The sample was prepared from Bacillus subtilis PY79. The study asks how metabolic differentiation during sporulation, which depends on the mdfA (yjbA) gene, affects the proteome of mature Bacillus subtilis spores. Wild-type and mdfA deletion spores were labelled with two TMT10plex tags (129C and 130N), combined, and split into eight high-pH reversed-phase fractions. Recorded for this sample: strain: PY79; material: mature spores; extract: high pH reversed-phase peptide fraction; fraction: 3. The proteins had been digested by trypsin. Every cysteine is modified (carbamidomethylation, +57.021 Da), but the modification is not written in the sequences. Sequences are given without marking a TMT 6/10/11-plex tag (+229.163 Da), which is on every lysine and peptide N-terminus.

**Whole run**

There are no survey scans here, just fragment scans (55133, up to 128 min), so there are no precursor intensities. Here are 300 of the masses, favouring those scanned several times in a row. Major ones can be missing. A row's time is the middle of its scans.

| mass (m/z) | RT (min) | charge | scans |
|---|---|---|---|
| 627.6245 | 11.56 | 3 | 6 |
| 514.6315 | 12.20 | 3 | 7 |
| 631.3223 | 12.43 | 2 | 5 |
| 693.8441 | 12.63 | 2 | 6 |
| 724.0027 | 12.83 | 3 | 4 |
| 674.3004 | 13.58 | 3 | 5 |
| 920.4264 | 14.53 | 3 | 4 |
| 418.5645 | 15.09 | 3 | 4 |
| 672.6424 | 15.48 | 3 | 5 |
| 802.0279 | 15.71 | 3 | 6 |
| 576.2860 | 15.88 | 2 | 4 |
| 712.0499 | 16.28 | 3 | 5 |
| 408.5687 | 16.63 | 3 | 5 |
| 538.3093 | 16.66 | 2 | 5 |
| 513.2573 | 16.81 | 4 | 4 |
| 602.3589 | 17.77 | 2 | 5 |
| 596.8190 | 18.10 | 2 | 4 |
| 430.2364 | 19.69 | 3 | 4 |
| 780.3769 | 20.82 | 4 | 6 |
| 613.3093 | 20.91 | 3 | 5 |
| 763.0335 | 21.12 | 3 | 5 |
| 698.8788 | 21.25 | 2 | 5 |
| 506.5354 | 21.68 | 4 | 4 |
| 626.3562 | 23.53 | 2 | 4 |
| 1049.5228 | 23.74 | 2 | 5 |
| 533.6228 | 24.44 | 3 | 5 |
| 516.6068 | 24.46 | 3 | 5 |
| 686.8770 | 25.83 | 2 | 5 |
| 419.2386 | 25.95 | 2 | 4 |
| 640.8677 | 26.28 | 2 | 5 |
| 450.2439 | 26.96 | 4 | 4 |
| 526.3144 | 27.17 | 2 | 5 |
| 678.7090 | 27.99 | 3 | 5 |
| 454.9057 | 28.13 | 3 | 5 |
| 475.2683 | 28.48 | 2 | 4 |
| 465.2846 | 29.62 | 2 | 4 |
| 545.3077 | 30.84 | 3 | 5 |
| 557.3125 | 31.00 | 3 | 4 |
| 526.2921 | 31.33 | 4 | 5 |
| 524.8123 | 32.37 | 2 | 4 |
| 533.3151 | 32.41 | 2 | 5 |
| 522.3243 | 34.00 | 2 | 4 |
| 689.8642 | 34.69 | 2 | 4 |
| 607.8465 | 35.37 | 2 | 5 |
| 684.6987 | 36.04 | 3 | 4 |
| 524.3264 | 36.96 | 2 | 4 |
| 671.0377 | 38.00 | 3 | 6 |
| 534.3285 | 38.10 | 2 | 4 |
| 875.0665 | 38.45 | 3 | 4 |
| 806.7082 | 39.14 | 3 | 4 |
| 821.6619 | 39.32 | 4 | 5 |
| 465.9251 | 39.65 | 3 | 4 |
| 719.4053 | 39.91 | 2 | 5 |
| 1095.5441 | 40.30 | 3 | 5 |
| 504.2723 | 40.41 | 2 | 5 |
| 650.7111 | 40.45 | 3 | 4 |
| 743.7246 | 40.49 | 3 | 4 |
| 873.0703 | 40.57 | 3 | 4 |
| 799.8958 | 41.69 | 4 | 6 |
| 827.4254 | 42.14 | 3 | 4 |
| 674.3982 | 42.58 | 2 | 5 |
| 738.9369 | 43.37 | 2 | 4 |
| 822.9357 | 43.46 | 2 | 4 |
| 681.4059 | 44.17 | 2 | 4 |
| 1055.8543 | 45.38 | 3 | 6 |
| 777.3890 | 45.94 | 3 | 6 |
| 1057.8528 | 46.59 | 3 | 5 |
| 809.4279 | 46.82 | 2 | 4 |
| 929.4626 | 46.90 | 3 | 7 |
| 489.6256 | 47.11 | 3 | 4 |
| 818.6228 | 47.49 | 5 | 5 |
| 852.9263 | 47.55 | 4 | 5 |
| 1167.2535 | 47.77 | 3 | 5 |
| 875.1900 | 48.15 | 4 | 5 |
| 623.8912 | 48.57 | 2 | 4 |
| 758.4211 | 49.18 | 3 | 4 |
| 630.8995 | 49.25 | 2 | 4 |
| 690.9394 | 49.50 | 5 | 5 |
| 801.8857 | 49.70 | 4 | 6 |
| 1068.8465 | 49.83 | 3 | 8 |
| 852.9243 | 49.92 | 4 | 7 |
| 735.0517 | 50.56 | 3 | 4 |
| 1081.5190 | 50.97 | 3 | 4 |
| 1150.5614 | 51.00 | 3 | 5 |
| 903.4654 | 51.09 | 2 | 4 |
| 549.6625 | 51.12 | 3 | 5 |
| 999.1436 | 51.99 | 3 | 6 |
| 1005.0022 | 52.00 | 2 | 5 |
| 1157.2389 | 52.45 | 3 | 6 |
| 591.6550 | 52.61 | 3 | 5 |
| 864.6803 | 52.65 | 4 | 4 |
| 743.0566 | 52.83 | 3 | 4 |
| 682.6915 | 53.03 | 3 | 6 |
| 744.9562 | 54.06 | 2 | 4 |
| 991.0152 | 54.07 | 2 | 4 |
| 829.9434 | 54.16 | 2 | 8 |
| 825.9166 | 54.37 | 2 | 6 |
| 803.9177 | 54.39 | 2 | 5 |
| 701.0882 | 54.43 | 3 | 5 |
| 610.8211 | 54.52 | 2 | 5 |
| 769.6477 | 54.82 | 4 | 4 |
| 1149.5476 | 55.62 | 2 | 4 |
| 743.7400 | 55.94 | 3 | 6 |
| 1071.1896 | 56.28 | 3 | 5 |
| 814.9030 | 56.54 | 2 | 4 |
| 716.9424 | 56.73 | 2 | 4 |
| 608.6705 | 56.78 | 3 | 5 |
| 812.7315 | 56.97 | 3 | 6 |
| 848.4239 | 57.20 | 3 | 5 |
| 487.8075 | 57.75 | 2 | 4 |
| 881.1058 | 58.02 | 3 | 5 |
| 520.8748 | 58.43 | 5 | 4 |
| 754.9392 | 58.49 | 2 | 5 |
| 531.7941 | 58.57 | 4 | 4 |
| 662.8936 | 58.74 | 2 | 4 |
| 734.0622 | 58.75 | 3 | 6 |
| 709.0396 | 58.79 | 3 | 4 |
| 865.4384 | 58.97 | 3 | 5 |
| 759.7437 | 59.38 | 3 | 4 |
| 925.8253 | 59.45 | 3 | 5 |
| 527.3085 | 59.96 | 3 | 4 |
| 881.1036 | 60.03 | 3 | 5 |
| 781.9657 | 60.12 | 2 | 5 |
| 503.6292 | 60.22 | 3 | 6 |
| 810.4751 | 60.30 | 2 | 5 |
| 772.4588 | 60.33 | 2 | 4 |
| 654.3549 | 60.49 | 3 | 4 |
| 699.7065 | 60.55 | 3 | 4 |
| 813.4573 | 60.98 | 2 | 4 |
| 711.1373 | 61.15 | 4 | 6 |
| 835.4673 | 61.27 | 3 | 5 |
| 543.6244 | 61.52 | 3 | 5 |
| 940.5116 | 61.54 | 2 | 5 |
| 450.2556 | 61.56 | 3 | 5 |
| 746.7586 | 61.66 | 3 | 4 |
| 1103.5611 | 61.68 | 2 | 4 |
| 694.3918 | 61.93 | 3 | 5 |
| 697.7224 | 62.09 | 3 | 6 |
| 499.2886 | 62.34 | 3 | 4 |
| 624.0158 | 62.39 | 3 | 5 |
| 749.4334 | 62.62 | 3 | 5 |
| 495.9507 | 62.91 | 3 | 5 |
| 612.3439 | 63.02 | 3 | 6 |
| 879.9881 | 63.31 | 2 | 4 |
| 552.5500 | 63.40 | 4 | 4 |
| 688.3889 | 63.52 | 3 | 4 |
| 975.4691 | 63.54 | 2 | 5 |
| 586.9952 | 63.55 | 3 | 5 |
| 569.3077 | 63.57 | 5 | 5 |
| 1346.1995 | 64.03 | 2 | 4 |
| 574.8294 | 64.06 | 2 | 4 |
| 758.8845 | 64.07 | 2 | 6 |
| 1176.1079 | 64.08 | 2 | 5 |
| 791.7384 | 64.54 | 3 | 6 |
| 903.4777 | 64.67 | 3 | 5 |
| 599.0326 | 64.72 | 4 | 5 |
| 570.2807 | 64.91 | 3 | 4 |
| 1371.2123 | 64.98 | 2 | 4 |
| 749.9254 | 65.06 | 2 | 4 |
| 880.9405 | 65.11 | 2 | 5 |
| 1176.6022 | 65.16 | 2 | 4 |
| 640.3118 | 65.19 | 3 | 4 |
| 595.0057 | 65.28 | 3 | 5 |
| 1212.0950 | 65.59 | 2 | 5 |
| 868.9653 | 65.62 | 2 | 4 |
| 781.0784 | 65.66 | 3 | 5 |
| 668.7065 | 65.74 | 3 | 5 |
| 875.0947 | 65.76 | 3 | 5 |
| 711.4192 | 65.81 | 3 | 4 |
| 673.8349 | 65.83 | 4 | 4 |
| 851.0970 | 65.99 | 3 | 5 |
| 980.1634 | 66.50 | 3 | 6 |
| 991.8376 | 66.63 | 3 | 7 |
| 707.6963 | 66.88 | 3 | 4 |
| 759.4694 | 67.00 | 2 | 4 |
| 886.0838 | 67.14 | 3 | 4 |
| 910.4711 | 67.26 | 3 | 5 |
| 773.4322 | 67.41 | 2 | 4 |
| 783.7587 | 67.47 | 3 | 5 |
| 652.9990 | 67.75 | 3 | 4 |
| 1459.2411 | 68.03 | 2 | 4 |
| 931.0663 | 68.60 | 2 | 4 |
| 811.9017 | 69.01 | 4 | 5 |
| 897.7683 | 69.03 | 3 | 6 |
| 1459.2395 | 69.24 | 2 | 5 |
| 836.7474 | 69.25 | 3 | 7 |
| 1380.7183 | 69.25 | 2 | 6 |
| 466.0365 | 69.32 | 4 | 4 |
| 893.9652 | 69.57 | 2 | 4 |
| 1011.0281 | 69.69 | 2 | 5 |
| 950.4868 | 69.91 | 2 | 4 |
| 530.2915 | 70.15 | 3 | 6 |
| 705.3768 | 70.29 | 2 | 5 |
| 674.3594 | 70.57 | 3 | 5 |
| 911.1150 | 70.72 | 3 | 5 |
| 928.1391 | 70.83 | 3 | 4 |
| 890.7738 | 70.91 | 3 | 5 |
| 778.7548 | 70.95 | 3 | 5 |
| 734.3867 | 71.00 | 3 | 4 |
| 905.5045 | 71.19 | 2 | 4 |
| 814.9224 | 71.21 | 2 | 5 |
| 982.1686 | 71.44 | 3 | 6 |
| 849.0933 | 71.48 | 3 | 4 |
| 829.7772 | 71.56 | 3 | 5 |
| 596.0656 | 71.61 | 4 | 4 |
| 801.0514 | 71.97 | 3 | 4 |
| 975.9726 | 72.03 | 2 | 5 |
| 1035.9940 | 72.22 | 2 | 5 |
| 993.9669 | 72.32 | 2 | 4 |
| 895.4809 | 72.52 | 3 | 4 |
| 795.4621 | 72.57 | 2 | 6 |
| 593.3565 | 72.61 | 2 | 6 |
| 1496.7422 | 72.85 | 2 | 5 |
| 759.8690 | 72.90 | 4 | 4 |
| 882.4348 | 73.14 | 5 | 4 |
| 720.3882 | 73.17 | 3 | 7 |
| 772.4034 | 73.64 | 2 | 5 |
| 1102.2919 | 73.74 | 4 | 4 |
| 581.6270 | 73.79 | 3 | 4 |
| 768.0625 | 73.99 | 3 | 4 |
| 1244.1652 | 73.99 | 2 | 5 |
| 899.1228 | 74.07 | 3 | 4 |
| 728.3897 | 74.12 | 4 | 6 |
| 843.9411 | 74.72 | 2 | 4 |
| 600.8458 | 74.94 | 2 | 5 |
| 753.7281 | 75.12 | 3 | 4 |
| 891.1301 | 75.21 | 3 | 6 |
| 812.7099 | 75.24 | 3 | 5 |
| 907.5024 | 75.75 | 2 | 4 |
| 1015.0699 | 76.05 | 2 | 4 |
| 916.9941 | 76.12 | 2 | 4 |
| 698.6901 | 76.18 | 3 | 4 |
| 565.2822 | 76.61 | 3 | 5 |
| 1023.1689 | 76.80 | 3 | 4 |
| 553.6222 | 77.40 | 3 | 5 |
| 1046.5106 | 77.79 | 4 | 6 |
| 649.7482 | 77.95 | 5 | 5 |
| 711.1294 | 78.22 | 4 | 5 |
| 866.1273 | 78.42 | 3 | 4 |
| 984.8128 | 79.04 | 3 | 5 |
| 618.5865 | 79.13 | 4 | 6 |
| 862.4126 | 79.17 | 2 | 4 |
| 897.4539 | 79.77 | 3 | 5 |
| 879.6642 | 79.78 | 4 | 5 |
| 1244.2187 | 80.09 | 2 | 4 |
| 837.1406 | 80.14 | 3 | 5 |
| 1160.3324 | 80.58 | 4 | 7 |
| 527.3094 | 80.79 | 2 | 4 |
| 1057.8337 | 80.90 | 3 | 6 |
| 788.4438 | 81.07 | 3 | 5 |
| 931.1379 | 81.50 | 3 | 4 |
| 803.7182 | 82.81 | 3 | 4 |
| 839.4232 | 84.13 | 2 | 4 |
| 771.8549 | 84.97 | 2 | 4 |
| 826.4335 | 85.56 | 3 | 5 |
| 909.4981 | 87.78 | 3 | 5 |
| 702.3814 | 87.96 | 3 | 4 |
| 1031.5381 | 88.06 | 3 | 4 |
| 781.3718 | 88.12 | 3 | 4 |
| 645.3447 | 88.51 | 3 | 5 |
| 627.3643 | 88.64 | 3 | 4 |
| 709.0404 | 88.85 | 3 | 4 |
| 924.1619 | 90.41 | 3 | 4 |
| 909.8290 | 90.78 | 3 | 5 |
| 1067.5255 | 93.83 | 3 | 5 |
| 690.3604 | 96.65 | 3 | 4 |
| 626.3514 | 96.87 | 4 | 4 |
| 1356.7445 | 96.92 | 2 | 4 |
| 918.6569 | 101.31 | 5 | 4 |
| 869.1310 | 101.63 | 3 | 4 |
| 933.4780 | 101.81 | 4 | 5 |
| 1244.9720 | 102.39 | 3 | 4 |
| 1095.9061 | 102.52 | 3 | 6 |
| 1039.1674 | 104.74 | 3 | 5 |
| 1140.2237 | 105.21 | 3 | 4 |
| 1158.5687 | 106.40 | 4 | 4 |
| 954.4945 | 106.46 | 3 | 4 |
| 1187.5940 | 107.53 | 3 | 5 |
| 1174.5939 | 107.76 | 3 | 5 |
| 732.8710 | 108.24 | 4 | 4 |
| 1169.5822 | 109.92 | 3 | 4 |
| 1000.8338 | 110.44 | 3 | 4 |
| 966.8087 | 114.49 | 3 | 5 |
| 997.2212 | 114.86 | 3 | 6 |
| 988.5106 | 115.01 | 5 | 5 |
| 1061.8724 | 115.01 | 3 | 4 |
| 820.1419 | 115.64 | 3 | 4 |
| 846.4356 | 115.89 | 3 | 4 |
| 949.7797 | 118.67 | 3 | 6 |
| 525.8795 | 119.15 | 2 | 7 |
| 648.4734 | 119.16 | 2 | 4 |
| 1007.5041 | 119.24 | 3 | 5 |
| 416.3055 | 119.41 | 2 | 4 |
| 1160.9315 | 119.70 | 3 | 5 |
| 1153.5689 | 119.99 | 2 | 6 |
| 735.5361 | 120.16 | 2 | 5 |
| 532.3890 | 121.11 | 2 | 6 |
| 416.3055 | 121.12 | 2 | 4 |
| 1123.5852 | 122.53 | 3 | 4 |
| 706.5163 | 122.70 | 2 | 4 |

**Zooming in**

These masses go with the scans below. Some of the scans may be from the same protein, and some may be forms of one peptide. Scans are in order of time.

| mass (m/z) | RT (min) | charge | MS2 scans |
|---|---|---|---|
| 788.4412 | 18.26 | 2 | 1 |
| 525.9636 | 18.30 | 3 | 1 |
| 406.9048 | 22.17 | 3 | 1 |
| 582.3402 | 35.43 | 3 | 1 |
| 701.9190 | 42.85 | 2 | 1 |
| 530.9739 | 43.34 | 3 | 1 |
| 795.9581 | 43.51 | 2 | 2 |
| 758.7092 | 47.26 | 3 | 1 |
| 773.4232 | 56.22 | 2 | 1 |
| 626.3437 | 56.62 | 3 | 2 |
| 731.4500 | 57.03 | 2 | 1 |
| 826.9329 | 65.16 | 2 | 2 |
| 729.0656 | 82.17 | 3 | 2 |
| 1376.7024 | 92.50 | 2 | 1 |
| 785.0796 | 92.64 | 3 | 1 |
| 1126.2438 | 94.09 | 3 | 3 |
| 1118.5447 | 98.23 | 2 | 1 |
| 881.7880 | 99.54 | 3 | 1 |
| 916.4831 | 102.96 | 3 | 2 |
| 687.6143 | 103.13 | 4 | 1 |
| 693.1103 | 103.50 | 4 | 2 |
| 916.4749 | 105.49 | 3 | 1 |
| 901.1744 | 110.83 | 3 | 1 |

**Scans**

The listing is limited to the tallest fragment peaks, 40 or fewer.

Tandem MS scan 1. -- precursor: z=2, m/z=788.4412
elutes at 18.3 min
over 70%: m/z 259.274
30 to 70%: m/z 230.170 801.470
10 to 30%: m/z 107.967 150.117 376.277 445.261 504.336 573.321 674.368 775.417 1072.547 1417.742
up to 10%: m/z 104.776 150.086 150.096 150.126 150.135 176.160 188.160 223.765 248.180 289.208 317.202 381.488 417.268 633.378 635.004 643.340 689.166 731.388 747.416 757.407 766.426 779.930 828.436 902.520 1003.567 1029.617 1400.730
Proposed sequence: SQQTTPAEQK
Match confidence: high
Protein: Uncharacterized protein YxjG (yxjG, P42318)
Peaks accounted for:
230.170,tag ion
289.208,a1
317.202,b1
376.277,y1
417.268,a2
445.261,b2
504.336,y2
573.321,b3
633.378,y3
674.368,b4
757.407,b5-H2O
775.417,b5
779.930,parent-NH3++
801.470,y5
902.520,y6
1003.567,y7
1072.547,b8

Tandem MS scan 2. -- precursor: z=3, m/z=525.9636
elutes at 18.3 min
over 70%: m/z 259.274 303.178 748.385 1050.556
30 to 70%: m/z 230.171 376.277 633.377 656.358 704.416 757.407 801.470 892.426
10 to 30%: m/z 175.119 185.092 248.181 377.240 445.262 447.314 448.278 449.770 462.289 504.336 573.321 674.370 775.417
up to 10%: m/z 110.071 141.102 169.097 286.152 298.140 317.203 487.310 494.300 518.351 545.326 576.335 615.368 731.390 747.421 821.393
The same neutral mass as scan 1, in a different charge state and at about the same time. The peaks in common include scan 1's b2, b3, b4, b5, y1, y2, y3 and y5.
Proposed sequence: SQQTTPAEQK
Match confidence: high
Protein: Uncharacterized protein YxjG (yxjG, P42318)
Peaks accounted for:
230.171,tag ion
298.140,int. PAE
317.203,b1
376.277,y1
445.262,b2
487.310,y2-NH3
504.336,y2
545.326,a3
573.321,b3
615.368,y3-H2O
633.377,y3
656.358,b4-H2O
674.370,b4
704.416,y4
747.421,a5
757.407,b5-H2O
775.417,b5
801.470,y5

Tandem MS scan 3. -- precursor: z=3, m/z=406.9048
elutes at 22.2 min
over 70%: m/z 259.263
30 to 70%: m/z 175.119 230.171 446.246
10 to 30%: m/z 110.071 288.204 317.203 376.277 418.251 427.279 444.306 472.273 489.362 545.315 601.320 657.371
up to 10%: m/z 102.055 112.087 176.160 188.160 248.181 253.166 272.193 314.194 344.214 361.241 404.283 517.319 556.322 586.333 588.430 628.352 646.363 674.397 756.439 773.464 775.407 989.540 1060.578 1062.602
Proposed sequence: SEVTELRR
Match confidence: high
Protein: Keratin, type I cytoskeletal 16 (KRT16, P08779, Homo sapiens) (or a close relative), a common contaminant
Peaks accounted for:
102.055,imm E
112.087,imm R-NH3
175.119,y1
230.171,tag ion
314.194,y2-NH3
317.203,b1
418.251,a2
427.279,y3-NH3
444.306,y3
446.246,b2
517.319,a3
545.315,b3
556.322,y4-NH3
628.352,b4-H2O
646.363,b4
657.371,y5-NH3
674.397,y5
756.439,y6-NH3
773.464,y6
775.407,b5

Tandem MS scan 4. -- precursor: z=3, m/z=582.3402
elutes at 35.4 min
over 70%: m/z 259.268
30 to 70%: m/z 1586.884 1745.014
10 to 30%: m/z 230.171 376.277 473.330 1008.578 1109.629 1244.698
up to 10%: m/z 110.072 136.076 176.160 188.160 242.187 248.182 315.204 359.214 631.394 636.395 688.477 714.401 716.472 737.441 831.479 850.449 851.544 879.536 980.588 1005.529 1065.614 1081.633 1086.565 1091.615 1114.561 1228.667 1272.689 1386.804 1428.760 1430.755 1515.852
Proposed sequence: EKYETYPK
Match confidence: high
Protein: Phenolic acid decarboxylase PadC (padC, O07006)
Peaks accounted for:
136.076,imm Y
230.171,tag ion
359.214,b1
376.277,y1
473.330,y2
636.395,y3
688.477,a2
716.472,b2
737.441,y4
851.544,a3
879.536,b3
980.588,a4
1008.578,b4
1081.633,a5
1091.615,b5-H2O
1109.629,b5
1244.698,a6
1272.689,b6
1386.804,y7
1745.014,parent

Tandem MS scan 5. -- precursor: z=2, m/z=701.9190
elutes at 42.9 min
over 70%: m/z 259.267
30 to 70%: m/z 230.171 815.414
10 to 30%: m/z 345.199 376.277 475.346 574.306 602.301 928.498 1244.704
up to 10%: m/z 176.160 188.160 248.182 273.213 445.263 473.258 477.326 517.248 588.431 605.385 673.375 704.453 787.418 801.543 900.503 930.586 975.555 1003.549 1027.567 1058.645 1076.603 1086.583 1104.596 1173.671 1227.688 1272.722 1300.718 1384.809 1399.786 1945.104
Proposed sequence: DQEVNIVK
Match confidence: high
Protein: Phenolic acid decarboxylase PadC (padC, O07006)
Peaks accounted for:
230.171,tag ion
345.199,b1
376.277,y1
445.263,a2
473.258,b2
475.346,y2
574.306,a3
588.431,y3
602.301,b3
787.418,a5
801.543,y5
815.414,b5
900.503,a6
928.498,b6
930.586,y6
1027.567,b7
1058.645,y7

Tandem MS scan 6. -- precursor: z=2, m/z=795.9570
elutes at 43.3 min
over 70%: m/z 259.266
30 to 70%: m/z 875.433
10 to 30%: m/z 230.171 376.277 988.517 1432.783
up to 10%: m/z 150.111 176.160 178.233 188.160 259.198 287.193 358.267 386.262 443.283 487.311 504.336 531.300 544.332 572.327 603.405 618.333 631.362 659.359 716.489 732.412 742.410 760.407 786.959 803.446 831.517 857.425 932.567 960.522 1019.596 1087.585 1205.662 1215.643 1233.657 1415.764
Proposed sequence: GVGESTDIVQK
Match confidence: high
Protein: Histidine--tRNA ligase (hisS, O32039)
Peaks accounted for:
230.171,tag ion
259.198,a1
287.193,b1
358.267,a2
376.277,y1
386.262,b2
443.283,b3
487.311,y2-NH3
504.336,y2
544.332,a4
572.327,b4
603.405,y3
631.362,a5
659.359,b5
716.489,y4
732.412,a6
760.407,b6
786.959,parent-H2O++
831.517,y5
857.425,b7-H2O
875.433,b7
932.567,y6
960.522,a8
988.517,b8
1019.596,y7
1087.585,b9
1205.662,y9
1215.643,b10

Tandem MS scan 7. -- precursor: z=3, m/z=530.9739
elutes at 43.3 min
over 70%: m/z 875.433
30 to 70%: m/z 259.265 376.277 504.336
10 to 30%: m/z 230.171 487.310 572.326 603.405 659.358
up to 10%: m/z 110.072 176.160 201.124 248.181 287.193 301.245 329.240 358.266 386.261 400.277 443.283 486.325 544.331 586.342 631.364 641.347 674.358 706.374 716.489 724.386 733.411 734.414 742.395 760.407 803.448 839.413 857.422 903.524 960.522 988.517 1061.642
The same neutral mass as scan 6, in a different charge state and at about the same time. Recurring here: that scan's b5, b6, b7, b8, y1, y2, y3 and y4.
Proposed sequence: GVGESTDIVQK
Match confidence: high
Protein: Histidine--tRNA ligase (hisS, O32039)
Peaks accounted for:
230.171,tag ion
287.193,b1
358.266,a2
376.277,y1
386.261,b2
443.283,b3
486.325,y2-H2O
487.310,y2-NH3
504.336,y2
544.331,a4
572.326,b4
603.405,y3
631.364,a5
641.347,b5-H2O
659.358,b5
716.489,y4
742.395,b6-H2O
760.407,b6
857.422,b7-H2O
875.433,b7
960.522,a8
988.517,b8

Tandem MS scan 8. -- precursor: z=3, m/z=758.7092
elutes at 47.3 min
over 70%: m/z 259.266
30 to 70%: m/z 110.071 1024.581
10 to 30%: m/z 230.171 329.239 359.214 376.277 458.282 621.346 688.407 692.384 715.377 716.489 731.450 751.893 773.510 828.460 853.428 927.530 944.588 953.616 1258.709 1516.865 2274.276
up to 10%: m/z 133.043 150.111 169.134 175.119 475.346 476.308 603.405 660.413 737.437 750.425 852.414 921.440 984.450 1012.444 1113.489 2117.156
Proposed sequence: EVYACCTHPVLSGPAVER
Match confidence: high
Protein: Ribose-phosphate pyrophosphokinase (prs, P14193)
Peaks accounted for:
110.071,imm H
133.043,imm C(cam)
175.119,y1
230.171,tag ion
359.214,b1
458.282,b2
621.346,b3
692.384,b4
715.377,y7
828.460,y8
852.414,b5
927.530,y9
984.450,a6
1012.444,b6
1024.581,y10
1113.489,b7

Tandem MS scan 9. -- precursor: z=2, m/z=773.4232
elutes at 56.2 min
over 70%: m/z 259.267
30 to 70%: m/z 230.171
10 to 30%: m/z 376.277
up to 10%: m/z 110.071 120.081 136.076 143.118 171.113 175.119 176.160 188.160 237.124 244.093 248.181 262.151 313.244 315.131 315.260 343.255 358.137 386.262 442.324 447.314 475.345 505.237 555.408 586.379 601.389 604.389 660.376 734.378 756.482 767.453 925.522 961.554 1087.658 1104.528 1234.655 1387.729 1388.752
Proposed sequence: LVINSLGDQDSR
Match confidence: fairly high
Protein: Histidine--tRNA ligase (hisS, O32039)
Peaks accounted for:
175.119,y1
230.171,tag ion
262.151,y2
315.260,a1
343.255,b1
442.324,b2
505.237,y4
555.408,b3
756.482,b5
1104.528,y10

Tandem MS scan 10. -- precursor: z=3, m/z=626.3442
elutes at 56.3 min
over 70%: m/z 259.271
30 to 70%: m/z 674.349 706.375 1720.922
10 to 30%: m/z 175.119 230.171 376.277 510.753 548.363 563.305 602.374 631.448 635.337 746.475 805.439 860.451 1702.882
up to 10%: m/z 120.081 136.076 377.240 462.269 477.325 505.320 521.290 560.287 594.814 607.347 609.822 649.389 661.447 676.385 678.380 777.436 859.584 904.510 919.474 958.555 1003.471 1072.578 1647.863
Proposed sequence: FGELENPDDVKR
Match confidence: high
Protein: Uncharacterized protein YxjG (yxjG, P42318)
Peaks accounted for:
120.081,imm F
175.119,y1
230.171,tag ion
377.240,b1
563.305,b3
631.448,y3
676.385,b4
746.475,y4
777.436,a5
805.439,b5
919.474,b6
958.555,y6

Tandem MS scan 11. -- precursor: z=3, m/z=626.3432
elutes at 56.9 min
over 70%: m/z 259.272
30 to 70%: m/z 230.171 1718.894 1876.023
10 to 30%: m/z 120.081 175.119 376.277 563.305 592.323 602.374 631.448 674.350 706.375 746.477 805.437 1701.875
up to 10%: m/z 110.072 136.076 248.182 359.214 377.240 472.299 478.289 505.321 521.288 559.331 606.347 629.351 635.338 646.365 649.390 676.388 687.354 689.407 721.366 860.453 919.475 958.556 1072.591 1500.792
Same precursor as scan 10. Shared peaks include that scan's b3, b4, b5, b6, y1, y3, y4 and y6.
Proposed sequence: FGELENPDDVKR
Match confidence: high
Protein: Uncharacterized protein YxjG (yxjG, P42318)
Peaks accounted for:
120.081,imm F
175.119,y1
230.171,tag ion
377.240,b1
563.305,b3
592.323,y8-H2O++
631.448,y3
676.388,b4
746.477,y4
805.437,b5
919.475,b6
958.556,y6
1072.591,y7
1500.792,y11
Probable co-eluting peptide: EISSCSNFEAFQAR/3 at m/z 625.63, with b2 472.299, y4 521.288, b3 559.331, b4 646.365, y6 721.366

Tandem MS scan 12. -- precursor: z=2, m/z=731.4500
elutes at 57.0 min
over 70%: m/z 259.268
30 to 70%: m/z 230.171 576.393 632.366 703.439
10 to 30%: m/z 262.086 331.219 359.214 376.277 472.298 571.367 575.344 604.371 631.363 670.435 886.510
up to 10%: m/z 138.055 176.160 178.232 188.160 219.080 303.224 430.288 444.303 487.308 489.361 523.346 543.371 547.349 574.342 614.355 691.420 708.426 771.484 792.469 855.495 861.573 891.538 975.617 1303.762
Proposed sequence: ELVVTN(deam)SIK
Match confidence: high
Protein: Ribose-phosphate pyrophosphokinase (prs, P14193)
Peaks accounted for:
230.171,tag ion
331.219,a1
359.214,b1
376.277,y1
444.303,a2
472.298,b2
489.361,y2
543.371,a3
571.367,b3
576.393,y3
670.435,b4
691.420,y4
771.484,b5
792.469,y5
886.510,b6
891.538,y6

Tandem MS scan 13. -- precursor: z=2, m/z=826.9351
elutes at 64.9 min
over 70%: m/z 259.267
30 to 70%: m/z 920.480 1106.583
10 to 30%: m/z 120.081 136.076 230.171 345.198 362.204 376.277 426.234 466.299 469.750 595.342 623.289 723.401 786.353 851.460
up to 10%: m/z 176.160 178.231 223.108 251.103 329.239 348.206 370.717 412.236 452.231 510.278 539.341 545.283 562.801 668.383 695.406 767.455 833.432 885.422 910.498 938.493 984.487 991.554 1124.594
Proposed sequence: VHEQQSVSYLFS
Match confidence: fairly high
Protein: Ribose-phosphate pyrophosphokinase (prs, P14193)
Peaks accounted for:
120.081,imm F
136.076,imm Y
223.108,int. SY-CO
230.171,tag ion
251.103,int. SY
329.239,b1
466.299,b2
469.750,b6++
510.278,b7-H2O++
562.801,b8++
595.342,b3
695.406,a4
723.401,b4
851.460,b5
910.498,a6
920.480,b6-H2O
938.493,b6
1106.583,b8-H2O
1124.594,b8
Probable co-eluting peptide: DYDYVVEYK/2 at m/z 826.43, with y1 376.277, y2 539.341, b3 623.289, y3 668.383, y4 767.455, b4 786.353, b5 885.422, b6 984.487

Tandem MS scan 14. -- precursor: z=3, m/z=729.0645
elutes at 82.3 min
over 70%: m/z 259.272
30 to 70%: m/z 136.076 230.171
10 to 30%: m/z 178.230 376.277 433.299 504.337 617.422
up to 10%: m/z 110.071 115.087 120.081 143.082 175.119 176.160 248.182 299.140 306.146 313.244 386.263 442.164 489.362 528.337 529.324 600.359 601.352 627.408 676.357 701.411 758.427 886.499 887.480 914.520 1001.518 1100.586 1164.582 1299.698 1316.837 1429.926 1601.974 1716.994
Proposed sequence: no peptide assigned

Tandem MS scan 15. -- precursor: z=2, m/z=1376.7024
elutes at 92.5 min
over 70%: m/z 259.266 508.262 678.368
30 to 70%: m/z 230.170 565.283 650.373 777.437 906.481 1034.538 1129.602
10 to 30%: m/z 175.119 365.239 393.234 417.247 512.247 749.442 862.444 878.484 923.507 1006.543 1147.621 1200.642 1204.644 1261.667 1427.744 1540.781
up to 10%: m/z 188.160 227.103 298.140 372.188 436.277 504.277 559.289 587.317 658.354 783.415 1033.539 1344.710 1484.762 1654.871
Proposed sequence: YDGLVEQIGGPEAPGIGFAM(ox)SIER selected as M+1
Match confidence: fairly high
Protein: Histidine--tRNA ligase (hisS, O32039)
Peaks accounted for:
175.119,y1
227.103,int. PE
230.170,tag ion
298.140,int. PEA
365.239,a1
393.234,b1
417.247,y3
504.277,y4
508.262,b2
565.283,b3
587.317,y5-CH4SO
650.373,a4
658.354,y6-CH4SO
678.368,b4
749.442,a5
777.437,b5
862.444,y8-CH4SO
878.484,a6
906.481,b6
1006.543,a7
1034.538,b7
1129.602,b8-H2O
1147.621,b8
1200.642,y12-CH4SO
1204.644,b9
1261.667,b10
1540.781,b13-H2O

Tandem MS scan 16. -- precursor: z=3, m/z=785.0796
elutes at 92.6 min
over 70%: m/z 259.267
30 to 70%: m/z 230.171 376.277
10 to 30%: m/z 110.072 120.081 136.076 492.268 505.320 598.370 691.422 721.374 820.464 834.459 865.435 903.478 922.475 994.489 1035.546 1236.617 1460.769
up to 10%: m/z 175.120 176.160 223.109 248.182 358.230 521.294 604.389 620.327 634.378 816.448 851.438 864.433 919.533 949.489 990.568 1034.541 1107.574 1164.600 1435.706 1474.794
Proposed sequence: QYLN(deam)DLGISYEIDPNLVR selected as M+1
Match confidence: low
Protein: Histidine--tRNA ligase (hisS, O32039), if the peptide is right
Peaks accounted for:
136.076,imm Y
175.120,y1
230.171,tag ion
358.230,b1
521.294,b2
598.370,y5
634.378,b3
864.433,b5
865.435,b5 isotope
1034.541,b7
1035.546,b7 isotope

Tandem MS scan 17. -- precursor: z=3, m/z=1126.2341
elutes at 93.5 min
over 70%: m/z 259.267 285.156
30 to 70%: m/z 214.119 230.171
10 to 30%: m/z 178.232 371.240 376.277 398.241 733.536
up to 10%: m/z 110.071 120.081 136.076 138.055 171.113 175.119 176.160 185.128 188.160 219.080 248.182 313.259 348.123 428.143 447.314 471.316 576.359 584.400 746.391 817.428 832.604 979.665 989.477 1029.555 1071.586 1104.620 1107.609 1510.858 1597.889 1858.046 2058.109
Proposed sequence: ATESQAN(deam)GFVIVFDPTDSYGTEQIEAK
Match confidence: fairly high
Protein: Uncharacterized protein YqgB (yqgB, P54485)
Peaks accounted for:
120.081,imm F
136.076,imm Y
230.171,tag ion
376.277,y1
447.314,y2
576.359,y3
746.391,b5
817.428,b6
989.477,b8
1104.620,y8

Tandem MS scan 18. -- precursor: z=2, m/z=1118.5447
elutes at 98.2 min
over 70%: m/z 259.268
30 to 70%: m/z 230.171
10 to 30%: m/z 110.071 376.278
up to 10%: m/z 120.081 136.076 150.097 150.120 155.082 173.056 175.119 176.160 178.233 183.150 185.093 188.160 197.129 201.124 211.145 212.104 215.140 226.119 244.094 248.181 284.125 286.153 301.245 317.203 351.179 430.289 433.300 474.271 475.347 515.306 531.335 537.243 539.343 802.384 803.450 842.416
Proposed sequence: not identified

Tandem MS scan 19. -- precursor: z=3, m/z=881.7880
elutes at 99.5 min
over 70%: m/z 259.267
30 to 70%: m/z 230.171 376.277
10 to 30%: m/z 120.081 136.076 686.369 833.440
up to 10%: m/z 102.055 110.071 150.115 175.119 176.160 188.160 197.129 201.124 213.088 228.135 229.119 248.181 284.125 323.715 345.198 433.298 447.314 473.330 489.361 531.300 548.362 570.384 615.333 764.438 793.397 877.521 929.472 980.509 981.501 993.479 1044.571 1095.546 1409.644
Proposed sequence: ILNEMRDQYEQM(ox)AEKNR selected as M+1
Match confidence: low
Protein: Keratin, type I cytoskeletal 16 (KRT16, P08779, Homo sapiens) (or a close relative), a common contaminant, if the peptide is right
Peaks accounted for:
102.055,imm E
136.076,imm Y
175.119,y1
230.171,tag ion
323.715,y3++
570.384,b3
615.333,b8++

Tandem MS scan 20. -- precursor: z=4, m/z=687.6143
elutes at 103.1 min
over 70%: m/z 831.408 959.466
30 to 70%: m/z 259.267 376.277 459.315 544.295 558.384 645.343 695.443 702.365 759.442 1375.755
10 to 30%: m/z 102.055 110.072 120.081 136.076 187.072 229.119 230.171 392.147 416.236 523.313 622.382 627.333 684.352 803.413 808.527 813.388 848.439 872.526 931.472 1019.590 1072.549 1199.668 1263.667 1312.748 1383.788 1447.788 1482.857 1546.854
Proposed sequence: DAQTGEQIEVALDEFIHVM(ox)K
Match confidence: high
Protein: Histidine--tRNA ligase (hisS, O32039)
Peaks accounted for:
102.055,imm E
110.072,imm H
120.081,imm F
187.072,int. GE
229.119,int. EV
230.171,tag ion
376.277,y1
392.147,int. DEF
416.236,b2
459.315,y2-CH4SO
523.313,y2
544.295,b3
558.384,y3-CH4SO
622.382,y3
627.333,b4-H2O
645.343,b4
684.352,b5-H2O
695.443,y4-CH4SO
702.365,b5
759.442,y4
803.413,a6
808.527,y5-CH4SO
831.408,b6
872.526,y5
931.472,a7
959.466,b7
1019.590,y6
1072.549,b8
1199.668,y8-CH4SO
1263.667,y8
1312.748,y9-CH4SO
1383.788,y10-CH4SO
1447.788,y10
1482.857,y11-CH4SO
1546.854,y11

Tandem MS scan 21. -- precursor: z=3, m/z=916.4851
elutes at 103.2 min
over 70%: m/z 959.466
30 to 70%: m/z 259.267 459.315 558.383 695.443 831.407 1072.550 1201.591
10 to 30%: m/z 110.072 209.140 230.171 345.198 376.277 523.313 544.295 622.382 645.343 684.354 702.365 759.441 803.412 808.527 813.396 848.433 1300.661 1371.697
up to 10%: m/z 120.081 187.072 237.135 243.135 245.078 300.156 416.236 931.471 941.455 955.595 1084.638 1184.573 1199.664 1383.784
The same neutral mass as scan 20, in a different charge state and at about the same time. Recurring here: scan 20's b5, b6, b7, b8, y1, y2, y3 and y4.
Proposed sequence: DAQTGEQIEVALDEFIHVM(ox)K
Match confidence: high
Protein: Histidine--tRNA ligase (hisS, O32039)
Peaks accounted for:
110.072,imm H
120.081,imm F
187.072,int. GE
209.140,int. HV-CO
230.171,tag ion
237.135,int. HV
243.135,int. IE
245.078,int. DE
300.156,int. EVA
345.198,b1
376.277,y1
416.236,b2
459.315,y2-CH4SO
523.313,y2
544.295,b3
558.383,y3-CH4SO
622.382,y3
645.343,b4
684.354,b5-H2O
695.443,y4-CH4SO
702.365,b5
759.441,y4
803.412,a6
808.527,y5-CH4SO
813.396,b6-H2O
831.407,b6
931.471,a7
941.455,b7-H2O
955.595,y6-CH4SO
959.466,b7
1072.550,b8
1084.638,y7-CH4SO
1184.573,b9-NH3
1199.664,y8-CH4SO
1201.591,b9
1300.661,b10
1371.697,b11
1383.784,y10-CH4SO

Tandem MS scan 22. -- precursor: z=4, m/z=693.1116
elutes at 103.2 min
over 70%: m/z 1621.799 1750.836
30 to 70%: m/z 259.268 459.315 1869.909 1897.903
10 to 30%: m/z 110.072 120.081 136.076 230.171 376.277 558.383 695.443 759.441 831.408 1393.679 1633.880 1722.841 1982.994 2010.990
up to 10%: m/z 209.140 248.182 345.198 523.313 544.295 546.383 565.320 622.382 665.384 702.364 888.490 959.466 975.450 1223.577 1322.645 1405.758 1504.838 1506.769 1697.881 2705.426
Relative to scan 21, this peptide measures about 21.98 Da heavier. Recurring here: that scan's b3, b5, b6, b7, y1, y2, y3 and y4. Moved by the same mass: that scan's b9 to 1223.577, b10 to 1322.645, b11 to 1393.679.
Proposed sequence: DAQTGEQIEVALDEFIHVM(ox)K plus a sodium ion in place of a proton (+21.982 Da), site not determined
Match confidence: fairly high
Protein: Histidine--tRNA ligase (hisS, O32039)
Peaks accounted for:
110.072,imm H
120.081,imm F
230.171,tag ion
345.198,b1
376.277,y1
459.315,y2-CH4SO
523.313,y2
544.295,b3
558.383,y3-CH4SO
622.382,y3
695.443,y4-CH4SO
702.364,b5
759.441,y4
831.408,b6
959.466,b7
1223.577,b9
1322.645,b10
1393.679,b11
1506.769,b12
1621.799,b13
1633.880,y12-CH4SO
1697.881,y12
1722.841,a14
1750.836,b14
1869.909,a15
1897.903,b15
1982.994,a16
2010.990,b16

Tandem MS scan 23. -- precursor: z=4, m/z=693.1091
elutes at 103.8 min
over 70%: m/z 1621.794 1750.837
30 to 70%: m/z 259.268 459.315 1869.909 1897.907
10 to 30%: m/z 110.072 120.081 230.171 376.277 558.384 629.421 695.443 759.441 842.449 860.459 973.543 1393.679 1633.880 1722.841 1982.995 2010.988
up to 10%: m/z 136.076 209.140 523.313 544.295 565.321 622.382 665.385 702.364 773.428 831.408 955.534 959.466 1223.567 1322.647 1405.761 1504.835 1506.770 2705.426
Same precursor as scan 22. Recurring here: scan 22's b13, b14, b15, b16, y1, y2, y3 and y4.
Proposed sequence: DAQTGEQIEVALDEFIHVM(ox)K and a sodium ion in place of a proton (+21.982 Da), position not fixed by the fragments
Match confidence: fairly high
Protein: Histidine--tRNA ligase (hisS, O32039)
Peaks accounted for:
110.072,imm H
120.081,imm F
230.171,tag ion
376.277,y1
459.315,y2-CH4SO
523.313,y2
544.295,b3
558.384,y3-CH4SO
622.382,y3
695.443,y4-CH4SO
702.364,b5
759.441,y4
831.408,b6
959.466,b7
1223.567,b9
1322.647,b10
1393.679,b11
1506.770,b12
1621.794,b13
1633.880,y12-CH4SO
1722.841,a14
1750.837,b14
1869.909,a15
1897.907,b15
1982.995,a16
2010.988,b16

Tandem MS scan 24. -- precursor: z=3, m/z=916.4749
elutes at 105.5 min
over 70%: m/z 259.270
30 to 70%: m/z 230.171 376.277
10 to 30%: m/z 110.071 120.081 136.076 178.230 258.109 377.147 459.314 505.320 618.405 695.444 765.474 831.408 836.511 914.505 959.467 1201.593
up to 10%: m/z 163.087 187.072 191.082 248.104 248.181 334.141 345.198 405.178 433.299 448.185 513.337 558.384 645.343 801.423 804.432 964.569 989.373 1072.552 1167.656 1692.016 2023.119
Same neutral mass as scan 20, at another charge, but 2 min later. The peaks in common include that scan's b4, b6, b7, b8 and y1.
Proposed sequence: DAQTGEQIEVALDEFIHVM(ox)K
Match confidence: fairly high
Protein: Histidine--tRNA ligase (hisS, O32039)
Peaks accounted for:
110.071,imm H
120.081,imm F
230.171,tag ion
345.198,b1
376.277,y1
459.314,y2-CH4SO
558.384,y3-CH4SO
645.343,b4
695.444,y4-CH4SO
831.408,b6
959.467,b7
1072.552,b8
1201.593,b9

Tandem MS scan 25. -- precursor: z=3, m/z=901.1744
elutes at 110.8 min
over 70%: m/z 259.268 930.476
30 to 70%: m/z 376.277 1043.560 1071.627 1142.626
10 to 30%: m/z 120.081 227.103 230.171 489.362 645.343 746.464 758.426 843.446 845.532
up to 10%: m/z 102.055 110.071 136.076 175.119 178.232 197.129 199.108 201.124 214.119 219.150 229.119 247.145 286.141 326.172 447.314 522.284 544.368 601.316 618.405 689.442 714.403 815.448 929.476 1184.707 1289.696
Proposed sequence: AQSELGDIVFVELPEVGAEIK
Match confidence: high
Protein: Glycine cleavage system H protein (gcvH, O32174)
Peaks accounted for:
102.055,imm E
120.081,imm F
199.108,int. PE-CO
201.124,int. DI-CO
219.150,int. VF-CO
227.103,int. PE
229.119,int. DI
230.171,tag ion
247.145,int. VF
286.141,int. LGD
326.172,int. PEV
376.277,y1
489.362,y2
618.405,y3
645.343,b4
689.442,y4
746.464,y5
758.426,b5
815.448,b6
845.532,y6
930.476,b7
1043.560,b8
1071.627,y8
1142.626,b9
1184.707,y9
1289.696,b10

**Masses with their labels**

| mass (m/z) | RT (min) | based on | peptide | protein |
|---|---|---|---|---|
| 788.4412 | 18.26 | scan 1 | SQQTTPAEQK | yxjG |
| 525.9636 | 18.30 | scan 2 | SQQTTPAEQK | yxjG |
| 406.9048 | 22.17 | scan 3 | SEVTELRR | KRT16 of Homo sapiens (or a close relative), a contaminant |
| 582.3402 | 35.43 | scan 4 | EKYETYPK | padC |
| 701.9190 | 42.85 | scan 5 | DQEVNIVK | padC |
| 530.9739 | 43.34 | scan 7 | GVGESTDIVQK | hisS |
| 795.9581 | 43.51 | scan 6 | GVGESTDIVQK | hisS |
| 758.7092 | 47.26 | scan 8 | EVYACCTHPVLSGPAVER | prs |
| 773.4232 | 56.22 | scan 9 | LVINSLGDQDSR | hisS |
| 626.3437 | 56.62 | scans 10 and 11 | FGELENPDDVKR | yxjG |
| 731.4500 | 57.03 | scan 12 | ELVVTN(deam)SIK | prs |
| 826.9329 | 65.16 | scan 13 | VHEQQSVSYLFS | prs |
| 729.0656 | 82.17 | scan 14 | not assigned | - |
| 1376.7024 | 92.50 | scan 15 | YDGLVEQIGGPEAPGIGFAM(ox)SIER selected as M+1 | hisS |
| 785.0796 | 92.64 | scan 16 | QYLN(deam)DLGISYEIDPNLVR selected as M+1 (only a guess) | hisS, if the peptide is right |
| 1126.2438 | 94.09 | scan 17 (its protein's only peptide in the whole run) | ATESQAN(deam)GFVIVFDPTDSYGTEQIEAK | yqgB (rests on one peptide) |
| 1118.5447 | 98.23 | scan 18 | not assigned | - |
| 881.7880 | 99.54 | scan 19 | ILNEMRDQYEQM(ox)AEKNR selected as M+1 (only a guess) | KRT16 of Homo sapiens (or a close relative), a contaminant, if the peptide is right |
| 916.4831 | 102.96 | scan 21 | DAQTGEQIEVALDEFIHVM(ox)K | hisS |
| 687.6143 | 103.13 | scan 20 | DAQTGEQIEVALDEFIHVM(ox)K | hisS |
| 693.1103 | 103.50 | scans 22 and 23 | DAQTGEQIEVALDEFIHVM(ox)K and a sodium ion in place of a proton (+21.982 Da), position not fixed by the fragments | hisS |
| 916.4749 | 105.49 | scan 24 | DAQTGEQIEVALDEFIHVM(ox)K | hisS |
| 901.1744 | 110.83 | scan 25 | AQSELGDIVFVELPEVGAEIK | gcvH |

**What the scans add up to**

- Scans 1, 2, 10 and 11: 2 peptides of Uncharacterized protein YxjG (yxjG, P42318). These scans cover residues 2-11 and 315-326 of its 378 residues.
- Scans 4 and 5: 2 peptides of Phenolic acid decarboxylase PadC (padC, O07006). These scans cover residues 45-52 and 114-121 of its 161 residues.
- Scans 6, 7, 9, 15, 20, 21, 22, 23 and 24: 4 peptides of Histidine--tRNA ligase (hisS, O32039). These scans cover residues 53-63, 162-173, 289-312 and 400-419 of its 424 residues. Scan 16 may belong here too.
- Scans 8, 12 and 13: 3 peptides of Ribose-phosphate pyrophosphokinase (prs, P14193). These scans cover residues 247-264, 272-280 and 306-317 of its 317 residues.